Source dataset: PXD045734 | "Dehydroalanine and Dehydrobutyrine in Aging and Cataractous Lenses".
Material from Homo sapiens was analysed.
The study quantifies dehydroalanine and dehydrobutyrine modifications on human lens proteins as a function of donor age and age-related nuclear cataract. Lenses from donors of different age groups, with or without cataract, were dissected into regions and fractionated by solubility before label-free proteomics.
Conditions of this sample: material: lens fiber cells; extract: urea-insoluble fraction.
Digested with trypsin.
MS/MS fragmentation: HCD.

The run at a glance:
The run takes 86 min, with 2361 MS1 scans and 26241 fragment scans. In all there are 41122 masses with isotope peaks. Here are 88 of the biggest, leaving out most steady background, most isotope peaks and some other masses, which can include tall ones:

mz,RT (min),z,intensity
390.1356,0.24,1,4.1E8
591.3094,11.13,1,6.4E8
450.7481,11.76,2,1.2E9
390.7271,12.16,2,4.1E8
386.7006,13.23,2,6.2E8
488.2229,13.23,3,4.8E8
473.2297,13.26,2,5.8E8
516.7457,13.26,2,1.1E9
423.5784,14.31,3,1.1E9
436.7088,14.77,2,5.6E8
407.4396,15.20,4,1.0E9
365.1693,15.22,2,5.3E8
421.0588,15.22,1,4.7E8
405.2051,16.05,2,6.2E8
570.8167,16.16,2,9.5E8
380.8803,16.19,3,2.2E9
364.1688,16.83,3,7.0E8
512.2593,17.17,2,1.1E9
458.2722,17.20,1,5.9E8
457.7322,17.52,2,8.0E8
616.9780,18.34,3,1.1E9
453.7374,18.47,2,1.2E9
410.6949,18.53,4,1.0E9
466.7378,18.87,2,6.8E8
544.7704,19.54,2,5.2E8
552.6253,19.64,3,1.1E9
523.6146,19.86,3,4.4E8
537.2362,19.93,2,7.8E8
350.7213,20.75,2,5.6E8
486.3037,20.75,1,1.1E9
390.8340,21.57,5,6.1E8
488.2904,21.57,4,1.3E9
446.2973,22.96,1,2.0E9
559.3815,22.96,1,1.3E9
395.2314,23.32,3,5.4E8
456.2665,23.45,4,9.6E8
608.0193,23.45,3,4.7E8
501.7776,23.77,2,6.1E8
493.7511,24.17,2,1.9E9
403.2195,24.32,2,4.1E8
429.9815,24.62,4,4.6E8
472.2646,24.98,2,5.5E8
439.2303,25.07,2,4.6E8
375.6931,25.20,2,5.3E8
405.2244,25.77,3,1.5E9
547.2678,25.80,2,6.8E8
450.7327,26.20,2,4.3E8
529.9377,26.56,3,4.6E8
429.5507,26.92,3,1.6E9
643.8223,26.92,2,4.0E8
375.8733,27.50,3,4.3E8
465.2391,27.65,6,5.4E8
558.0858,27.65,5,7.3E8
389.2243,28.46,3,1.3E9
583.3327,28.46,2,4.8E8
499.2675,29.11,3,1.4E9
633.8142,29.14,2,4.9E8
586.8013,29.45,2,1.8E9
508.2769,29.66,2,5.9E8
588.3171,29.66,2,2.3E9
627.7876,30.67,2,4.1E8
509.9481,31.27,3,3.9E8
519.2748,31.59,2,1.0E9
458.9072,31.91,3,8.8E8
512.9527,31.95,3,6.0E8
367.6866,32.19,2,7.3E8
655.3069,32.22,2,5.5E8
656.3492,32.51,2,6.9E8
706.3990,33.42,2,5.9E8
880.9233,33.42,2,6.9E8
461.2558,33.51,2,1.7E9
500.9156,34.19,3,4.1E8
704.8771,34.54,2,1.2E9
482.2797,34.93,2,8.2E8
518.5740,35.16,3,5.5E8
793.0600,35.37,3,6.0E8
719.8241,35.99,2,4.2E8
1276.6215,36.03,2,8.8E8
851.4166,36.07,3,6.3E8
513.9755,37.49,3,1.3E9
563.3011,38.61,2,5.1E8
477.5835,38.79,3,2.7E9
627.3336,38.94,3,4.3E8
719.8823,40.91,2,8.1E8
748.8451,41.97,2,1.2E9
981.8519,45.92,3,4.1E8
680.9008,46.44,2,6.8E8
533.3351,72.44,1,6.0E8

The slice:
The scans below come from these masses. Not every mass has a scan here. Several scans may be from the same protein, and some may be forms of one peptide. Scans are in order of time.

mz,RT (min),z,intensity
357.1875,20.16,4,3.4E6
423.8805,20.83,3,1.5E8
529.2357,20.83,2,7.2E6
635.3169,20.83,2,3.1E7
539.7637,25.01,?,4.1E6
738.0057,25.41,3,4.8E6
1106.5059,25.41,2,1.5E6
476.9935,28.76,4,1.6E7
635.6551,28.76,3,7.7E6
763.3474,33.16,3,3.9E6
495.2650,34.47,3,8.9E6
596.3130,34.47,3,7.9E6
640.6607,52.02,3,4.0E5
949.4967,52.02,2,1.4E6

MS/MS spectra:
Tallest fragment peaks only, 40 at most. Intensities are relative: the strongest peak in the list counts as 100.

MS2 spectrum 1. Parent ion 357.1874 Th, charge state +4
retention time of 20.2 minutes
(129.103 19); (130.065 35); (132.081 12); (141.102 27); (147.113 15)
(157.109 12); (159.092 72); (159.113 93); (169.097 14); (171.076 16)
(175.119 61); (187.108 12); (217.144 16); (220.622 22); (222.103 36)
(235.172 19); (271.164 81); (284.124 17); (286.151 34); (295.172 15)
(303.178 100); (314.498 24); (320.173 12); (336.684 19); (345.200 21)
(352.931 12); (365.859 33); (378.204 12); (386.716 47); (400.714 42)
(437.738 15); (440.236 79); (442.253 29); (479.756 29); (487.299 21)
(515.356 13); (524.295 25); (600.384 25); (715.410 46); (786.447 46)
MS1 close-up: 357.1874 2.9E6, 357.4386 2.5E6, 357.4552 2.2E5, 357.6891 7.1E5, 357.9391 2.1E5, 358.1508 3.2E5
Peptide: RIRDMQWHQR
Confidence in the match: secure
Assigned peaks: 157.109 [y(1)-H2O], 159.092 [Imm-W], 175.119 [y(1)], 220.622 [y(3)^2+], 271.164 [b(4)^2+], 286.151 [y(2)-NH3], 303.178 [y(2)], 336.684 [b(5)^2+], 352.931 [prec-NH3^4+], 400.714 [b(6)^2+], 440.236 [y(3)], 524.295 [b(4)-NH3]

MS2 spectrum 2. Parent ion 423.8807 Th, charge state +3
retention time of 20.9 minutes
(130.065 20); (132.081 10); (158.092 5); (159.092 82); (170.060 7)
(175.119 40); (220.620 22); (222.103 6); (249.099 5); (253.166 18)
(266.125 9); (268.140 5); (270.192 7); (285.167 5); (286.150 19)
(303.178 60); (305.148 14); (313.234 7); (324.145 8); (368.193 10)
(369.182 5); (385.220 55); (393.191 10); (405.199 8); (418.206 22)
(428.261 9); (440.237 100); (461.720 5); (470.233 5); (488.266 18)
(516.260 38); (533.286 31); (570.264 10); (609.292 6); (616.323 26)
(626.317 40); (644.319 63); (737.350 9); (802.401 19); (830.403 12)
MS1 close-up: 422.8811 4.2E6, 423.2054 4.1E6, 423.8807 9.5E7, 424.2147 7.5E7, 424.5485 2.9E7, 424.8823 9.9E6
Against scan 1, the neutral mass is about 156.10 Da lighter. The peaks in common include scan 1's y(1), y(2), y(3) and y(3)^2+.
Peptide: IRDMQWHQR
Confidence in the match: secure
Assigned peaks: 158.092 [y(1)-NH3], 159.092 [Imm-W], 175.119 [y(1)], 220.620 [y(3)^2+], 253.166 [b(2)-NH3], 266.125 [HQ internal], 270.192 [b(2)], 285.167 [y(2)-H2O], 286.150 [y(2)-NH3], 303.178 [y(2)], 305.148 [y(4)-NH3^2+], 324.145 [WH internal], 368.193 [b(3)-NH3], 369.182 [y(5)-NH3^2+], 385.220 [b(3)], 418.206 [prec-NH3^3+], 440.237 [y(3)], 488.266 [a(4)], 516.260 [b(4)], 570.264 [y(8)-NH3^2+], 609.292 [y(4)-NH3], 616.323 [a(5)], 626.317 [y(4)], 644.319 [b(5)], 737.350 [y(5)-NH3], 802.401 [a(6)], 830.403 [b(6)]

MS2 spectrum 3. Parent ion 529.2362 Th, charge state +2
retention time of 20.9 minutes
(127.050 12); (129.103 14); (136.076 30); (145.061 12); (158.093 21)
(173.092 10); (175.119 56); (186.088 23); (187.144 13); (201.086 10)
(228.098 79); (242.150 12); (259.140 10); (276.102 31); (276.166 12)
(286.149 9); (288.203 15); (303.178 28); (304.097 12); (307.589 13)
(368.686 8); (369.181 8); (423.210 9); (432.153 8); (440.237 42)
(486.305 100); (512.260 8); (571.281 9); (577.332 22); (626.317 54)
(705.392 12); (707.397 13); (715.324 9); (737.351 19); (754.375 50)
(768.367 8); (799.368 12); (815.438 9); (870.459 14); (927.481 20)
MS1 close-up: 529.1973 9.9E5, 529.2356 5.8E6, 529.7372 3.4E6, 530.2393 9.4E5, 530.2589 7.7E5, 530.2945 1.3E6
Relative to scan 2, the neutral mass is about 212.16 Da lighter. The peaks in common include scan 2's y(1), y(2), y(3) and y(4). Moved by the same mass: scan 2's b(4) to 304.097 (b(2) here), b(5) to 432.153 (b(3) here).
Peptide: (cam)-DMQWHQR
Confidence in the match: favoured
Assigned peaks: 145.061 [a(1)], 158.093 [y(1)-NH3], 175.119 [y(1)], 276.102 [a(2)], 286.149 [y(2)-NH3], 303.178 [y(2)], 304.097 [b(2)], 369.181 [y(5)-NH3^2+], 423.210 [y(3)-NH3], 432.153 [b(3)], 440.237 [y(3)], 626.317 [y(4)], 737.351 [y(5)-NH3], 754.375 [y(5)]

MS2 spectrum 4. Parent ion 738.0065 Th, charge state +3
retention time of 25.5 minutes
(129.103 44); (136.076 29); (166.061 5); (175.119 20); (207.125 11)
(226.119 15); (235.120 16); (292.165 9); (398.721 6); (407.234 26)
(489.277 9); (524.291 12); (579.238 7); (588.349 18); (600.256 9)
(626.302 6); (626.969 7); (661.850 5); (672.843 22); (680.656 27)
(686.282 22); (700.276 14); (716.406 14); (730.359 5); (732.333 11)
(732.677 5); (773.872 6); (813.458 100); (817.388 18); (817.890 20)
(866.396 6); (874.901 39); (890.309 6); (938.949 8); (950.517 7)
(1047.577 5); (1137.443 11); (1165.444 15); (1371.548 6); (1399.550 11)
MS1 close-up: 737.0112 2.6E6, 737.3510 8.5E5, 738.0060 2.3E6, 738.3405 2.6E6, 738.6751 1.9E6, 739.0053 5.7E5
Peptide: GDYKDSSDFGAPHPQVQSVR plus a sodium ion in place of a proton (+21.982 Da), site not determined
Confidence in the match: probable
Assigned peaks: 136.076 [Imm-Y], 175.119 [y(1)], 207.125 [PH-CO internal], 226.119 [PQ internal], 235.120 [PH internal], 292.165 [YK internal], 398.721 [y(7)-NH3^2+], 407.234 [y(7)^2+], 489.277 [y(4)], 524.291 [y(9)^2+], 579.238 [b(5)], 588.349 [y(5)], 626.302 [y(17)^3+], 661.850 [y(12)^2+], 680.656 [y(18)^3+], 700.276 [b(13)^2+], 716.406 [y(6)], 730.359 [y(13)^2+], 732.333 [prec-NH3^3+], 773.872 [y(14)^2+], 813.458 [y(7)], 817.388 [y(15)^2+], 817.890 [y(15)^2+ M+1], 866.396 [y(16)-NH3^2+], 874.901 [y(16)^2+], 890.309 [b(8)], 938.949 [y(17)^2+], 950.517 [y(8)], 1047.577 [y(9)], 1137.443 [a(11)], 1165.444 [b(11)], 1399.550 [b(13)]

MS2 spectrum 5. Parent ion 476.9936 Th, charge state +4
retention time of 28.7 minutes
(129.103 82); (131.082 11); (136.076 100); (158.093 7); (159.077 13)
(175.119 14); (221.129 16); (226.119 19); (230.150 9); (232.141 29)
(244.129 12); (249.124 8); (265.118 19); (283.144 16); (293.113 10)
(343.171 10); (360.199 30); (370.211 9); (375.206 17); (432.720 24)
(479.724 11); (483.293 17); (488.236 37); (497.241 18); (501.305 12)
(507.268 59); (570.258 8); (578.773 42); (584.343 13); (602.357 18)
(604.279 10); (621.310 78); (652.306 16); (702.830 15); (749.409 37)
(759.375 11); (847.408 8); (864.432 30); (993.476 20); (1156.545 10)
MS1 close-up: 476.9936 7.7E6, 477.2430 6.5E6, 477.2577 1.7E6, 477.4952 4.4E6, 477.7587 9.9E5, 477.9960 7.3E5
Peptide: TGTKITFYEDKNFQGR
Confidence in the match: secure
Assigned peaks: 131.082 [a(2)], 136.076 [Imm-Y], 158.093 [y(1)-NH3], 159.077 [b(2)], 175.119 [y(1)], 221.129 [TF-CO internal], 230.150 [TK internal], 232.141 [y(2)], 244.129 [DK internal], 249.124 [TF internal], 265.118 [YE-CO internal], 293.113 [YE internal], 343.171 [y(3)-NH3], 360.199 [y(3)], 370.211 [b(4)-H2O], 432.720 [y(7)^2+], 483.293 [b(5)-H2O], 488.236 [y(8)-H2O^2+], 497.241 [y(8)^2+], 501.305 [b(5)], 507.268 [y(4)], 578.773 [b(10)^2+], 584.343 [b(6)-H2O], 602.357 [b(6)], 604.279 [y(5)-NH3], 621.310 [y(5)], 652.306 [y(10)^2+], 702.830 [y(11)^2+], 759.375 [y(12)^2+], 847.408 [y(7)-NH3], 864.432 [y(7)], 993.476 [y(8)], 1156.545 [b(10)]

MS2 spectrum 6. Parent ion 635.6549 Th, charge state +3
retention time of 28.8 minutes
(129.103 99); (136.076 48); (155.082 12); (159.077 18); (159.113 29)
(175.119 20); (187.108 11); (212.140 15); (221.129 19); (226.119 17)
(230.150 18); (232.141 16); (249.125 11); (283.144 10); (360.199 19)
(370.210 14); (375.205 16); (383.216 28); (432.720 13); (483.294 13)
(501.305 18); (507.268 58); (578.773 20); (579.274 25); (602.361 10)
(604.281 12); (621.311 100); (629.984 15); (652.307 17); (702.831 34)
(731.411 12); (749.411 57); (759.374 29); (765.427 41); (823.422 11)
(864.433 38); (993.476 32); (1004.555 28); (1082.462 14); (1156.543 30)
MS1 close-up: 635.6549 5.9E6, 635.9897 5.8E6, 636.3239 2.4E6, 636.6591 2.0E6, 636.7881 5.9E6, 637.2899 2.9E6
The same neutral mass as scan 5, in a different charge state and at about the same time. Shared peaks include that scan's y(4), y(5), y(7), y(7)^2+, y(8), y(10)^2+, y(11)^2+ and y(12)^2+.
Peptide: TGTKITFYEDKNFQGR
Confidence in the match: secure
Assigned peaks: 136.076 [Imm-Y], 159.077 [b(2)], 175.119 [y(1)], 212.140 [TK-H2O internal], 221.129 [TF-CO internal], 230.150 [TK internal], 232.141 [y(2)], 249.125 [TF internal], 360.199 [y(3)], 370.210 [b(4)-H2O], 375.205 [y(6)^2+], 432.720 [y(7)^2+], 483.294 [b(5)-H2O], 501.305 [b(5)], 507.268 [y(4)], 604.281 [y(5)-NH3], 621.311 [y(5)], 629.984 [prec-NH3^3+], 652.307 [y(10)^2+], 702.831 [y(11)^2+], 731.411 [b(7)-H2O], 759.374 [y(12)^2+], 823.422 [y(13)^2+], 864.433 [y(7)], 993.476 [y(8)], 1156.543 [b(10)]

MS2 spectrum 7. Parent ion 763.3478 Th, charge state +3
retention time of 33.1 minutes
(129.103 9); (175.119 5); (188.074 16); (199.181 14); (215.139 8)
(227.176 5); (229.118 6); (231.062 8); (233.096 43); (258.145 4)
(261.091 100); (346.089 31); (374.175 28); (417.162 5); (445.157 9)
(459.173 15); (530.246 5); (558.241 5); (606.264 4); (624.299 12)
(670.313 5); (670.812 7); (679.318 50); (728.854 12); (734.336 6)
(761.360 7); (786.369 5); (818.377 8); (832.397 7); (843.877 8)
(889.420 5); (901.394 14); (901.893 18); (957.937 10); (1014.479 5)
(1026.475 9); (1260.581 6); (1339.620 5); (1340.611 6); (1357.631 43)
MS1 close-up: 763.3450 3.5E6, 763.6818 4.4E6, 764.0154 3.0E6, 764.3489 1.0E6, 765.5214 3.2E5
Peptide: MEIIDDDVPSFH(cam)AHGYQEK
Confidence in the match: uncertain
Competing matches: MEIIDDDVPSFHAH(cam)GYQEK - outside chance
Assigned peaks, assuming the first: 129.103 [y(1)-H2O], 199.181 [II-CO internal], 227.176 [II internal], 229.118 [ID internal], 231.062 [DD internal], 233.096 [a(2)], 258.145 [y(2)-H2O], 261.091 [b(2)], 346.089 [DDD internal], 374.175 [b(3)], 445.157 [DDDV internal], 459.173 [IDDD internal], 624.299 [y(5)], 670.313 [y(11)-H2O^2+], 670.812 [y(11)-NH3^2+], 679.318 [y(11)^2+], 728.854 [y(12)^2+], 734.336 [PSFH(cam)AH internal], 761.360 [y(6)], 786.369 [y(13)^2+], 832.397 [y(7)], 843.877 [y(14)^2+], 901.394 [y(15)^2+], 901.893 [y(15)^2+ M+1], 957.937 [y(16)^2+], 1014.479 [y(17)^2+], 1026.475 [y(8)], 1260.581 [y(10)], 1339.620 [y(11)-H2O], 1340.611 [y(11)-NH3], 1357.631 [y(11)]

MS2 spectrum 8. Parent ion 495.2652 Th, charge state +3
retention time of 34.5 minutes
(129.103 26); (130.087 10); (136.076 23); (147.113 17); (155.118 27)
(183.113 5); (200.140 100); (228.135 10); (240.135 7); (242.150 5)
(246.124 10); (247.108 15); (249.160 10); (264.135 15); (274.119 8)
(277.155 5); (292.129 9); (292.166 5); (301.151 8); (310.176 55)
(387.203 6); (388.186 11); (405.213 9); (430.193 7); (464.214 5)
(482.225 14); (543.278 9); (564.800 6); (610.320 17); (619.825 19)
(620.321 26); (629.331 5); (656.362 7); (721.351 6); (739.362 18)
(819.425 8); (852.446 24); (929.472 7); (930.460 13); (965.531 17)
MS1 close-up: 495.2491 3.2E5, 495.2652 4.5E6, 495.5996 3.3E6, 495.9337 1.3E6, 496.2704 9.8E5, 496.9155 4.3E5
Peptide: (cam)-GLQYLLEKGDYK
Confidence in the match: favoured
Assigned peaks: 129.103 [y(1)-H2O], 130.087 [y(1)-NH3], 136.076 [Imm-Y], 147.113 [y(1)], 200.140 [a(2)], 228.135 [b(2)], 242.150 [LQ internal], 249.160 [YL-CO internal], 264.135 [QY-CO internal], 277.155 [YL internal], 292.129 [QY internal], 292.166 [y(2)-H2O], 301.151 [KGD internal], 310.176 [y(2)], 405.213 [LQY internal], 430.193 [EKGD internal], 464.214 [y(4)-H2O], 482.225 [y(4)], 564.800 [y(9)^2+], 610.320 [y(5)], 619.825 [y(10)-H2O^2+], 620.321 [y(10)-NH3^2+], 721.351 [y(6)-H2O], 739.362 [y(6)], 852.446 [y(7)], 965.531 [y(8)]

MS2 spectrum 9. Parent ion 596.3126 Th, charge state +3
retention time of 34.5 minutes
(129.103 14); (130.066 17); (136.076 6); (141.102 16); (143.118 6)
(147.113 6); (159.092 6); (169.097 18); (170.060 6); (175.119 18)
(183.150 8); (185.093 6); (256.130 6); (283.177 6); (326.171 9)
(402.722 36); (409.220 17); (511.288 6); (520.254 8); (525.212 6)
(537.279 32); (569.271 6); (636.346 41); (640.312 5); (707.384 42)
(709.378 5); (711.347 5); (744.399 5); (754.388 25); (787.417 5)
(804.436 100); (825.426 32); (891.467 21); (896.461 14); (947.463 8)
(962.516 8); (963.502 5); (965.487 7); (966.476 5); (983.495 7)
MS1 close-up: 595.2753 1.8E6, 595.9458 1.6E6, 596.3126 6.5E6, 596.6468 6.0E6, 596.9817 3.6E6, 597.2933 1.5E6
Peptide: (cam)-KPIDWGAASPAVQSFR
Confidence in the match: uncertain
Competing matches: K(cam)PIDWGAASPAVQSFR - outside chance; KPID(cam)WGAASPAVQSFR - outside chance
Assigned peaks, assuming the first: 141.102 [PA-CO internal], 159.092 [Imm-W], 169.097 [PA internal], 175.119 [y(1)], 185.093 [SP internal], 256.130 [ASP internal], 283.177 [b(2)], 326.171 [PID internal], 402.722 [y(7)^2+], 409.220 [y(3)], 511.288 [b(4)], 520.254 [y(4)-NH3], 537.279 [y(4)], 569.271 [PIDWG internal], 636.346 [y(5)], 640.312 [PIDWGA internal], 707.384 [y(6)], 754.388 [b(6)], 787.417 [y(7)-NH3], 804.436 [y(7)], 825.426 [b(7)], 891.467 [y(8)], 896.461 [b(8)], 965.487 [b(9)-H2O], 966.476 [b(9)-NH3], 983.495 [b(9)]

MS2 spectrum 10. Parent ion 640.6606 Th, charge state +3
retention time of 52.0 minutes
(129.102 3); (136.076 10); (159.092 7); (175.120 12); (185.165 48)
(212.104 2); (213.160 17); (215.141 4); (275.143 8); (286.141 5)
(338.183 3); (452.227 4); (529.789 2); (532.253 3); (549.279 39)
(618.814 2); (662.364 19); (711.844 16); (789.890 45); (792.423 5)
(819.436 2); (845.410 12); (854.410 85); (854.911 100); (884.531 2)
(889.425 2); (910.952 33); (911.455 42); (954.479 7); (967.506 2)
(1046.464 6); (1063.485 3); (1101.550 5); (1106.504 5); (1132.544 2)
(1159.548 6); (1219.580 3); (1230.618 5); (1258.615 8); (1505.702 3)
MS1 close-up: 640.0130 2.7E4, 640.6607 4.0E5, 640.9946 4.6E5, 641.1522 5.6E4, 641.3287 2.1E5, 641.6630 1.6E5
Peptide: no reliable match

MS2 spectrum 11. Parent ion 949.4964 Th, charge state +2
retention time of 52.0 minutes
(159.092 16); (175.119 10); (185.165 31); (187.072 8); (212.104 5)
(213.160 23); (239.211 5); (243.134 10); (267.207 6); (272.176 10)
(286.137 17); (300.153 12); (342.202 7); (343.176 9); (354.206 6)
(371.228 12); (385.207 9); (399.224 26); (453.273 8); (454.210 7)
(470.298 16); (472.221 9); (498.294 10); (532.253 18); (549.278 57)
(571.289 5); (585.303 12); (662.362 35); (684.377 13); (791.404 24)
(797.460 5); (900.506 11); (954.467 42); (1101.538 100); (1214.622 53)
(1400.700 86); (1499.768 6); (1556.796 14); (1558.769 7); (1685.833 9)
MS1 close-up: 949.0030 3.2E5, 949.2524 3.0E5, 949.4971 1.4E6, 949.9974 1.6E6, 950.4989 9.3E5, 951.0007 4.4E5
Peptide: VLEGVWIFYELPNYR
Confidence in the match: secure
Assigned peaks: 159.092 [Imm-W], 175.119 [y(1)], 185.165 [a(2)], 187.072 [EG internal], 212.104 [PN internal], 213.160 [b(2)], 243.134 [LE internal], 342.202 [b(3)], 343.176 [GVW internal], 371.228 [a(4)], 399.224 [b(4)], 470.298 [a(5)], 472.221 [EGVW internal], 498.294 [b(5)], 532.253 [y(4)-NH3], 549.278 [y(4)], 662.362 [y(5)], 684.377 [b(6)], 791.404 [y(6)], 797.460 [b(7)], 954.467 [y(7)], 1101.538 [y(8)], 1214.622 [y(9)], 1400.700 [y(10)], 1499.768 [y(11)], 1556.796 [y(12)], 1685.833 [y(13)]

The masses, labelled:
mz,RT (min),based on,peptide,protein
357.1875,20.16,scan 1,RIRDMQWHQR,CRYBB2
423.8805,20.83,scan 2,IRDMQWHQR,CRYBB2
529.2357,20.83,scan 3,(cam)-DMQWHQR (uncertain),"CRYBB2, if the peptide is right"
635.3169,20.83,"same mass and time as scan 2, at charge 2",IRDMQWHQR,CRYBB2
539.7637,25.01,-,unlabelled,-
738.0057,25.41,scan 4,GDYKDSSDFGAPHPQVQSVR with a sodium ion in place of a proton (+21.982 Da) (unlocalised),CRYBB2
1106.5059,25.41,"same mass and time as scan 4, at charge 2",GDYKDSSDFGAPHPQVQSVR with a sodium ion in place of a proton (+21.982 Da) (unlocalised),CRYBB2
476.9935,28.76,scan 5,TGTKITFYEDKNFQGR,CRYGS
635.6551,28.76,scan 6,TGTKITFYEDKNFQGR,CRYGS
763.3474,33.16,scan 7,MEIIDDDVPSFH(cam)AHGYQEK (only a guess),"CRYBB2, if the peptide is right"
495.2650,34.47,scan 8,(cam)-GLQYLLEKGDYK (uncertain),"CRYBB2, if the peptide is right"
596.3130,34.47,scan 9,(cam)-KPIDWGAASPAVQSFR (uncertain),"CRYGS, if the peptide is right"
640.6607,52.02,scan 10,unlabelled,-
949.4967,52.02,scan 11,VLEGVWIFYELPNYR,CRYGS

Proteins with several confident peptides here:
- Scans 1, 2 and 4: 3 peptides of Beta-crystallin B2 (CRYBB2, P43320). These scans cover residues 169-198 of its 205 residues. Scans 3, 7 and 8 may belong here too.
- Scans 5, 6 and 11: 2 peptides of Gamma-crystallin S (CRYGS, P22914). These scans cover residues 4-19 and 132-146 of its 178 residues. Scan 9 may belong here too.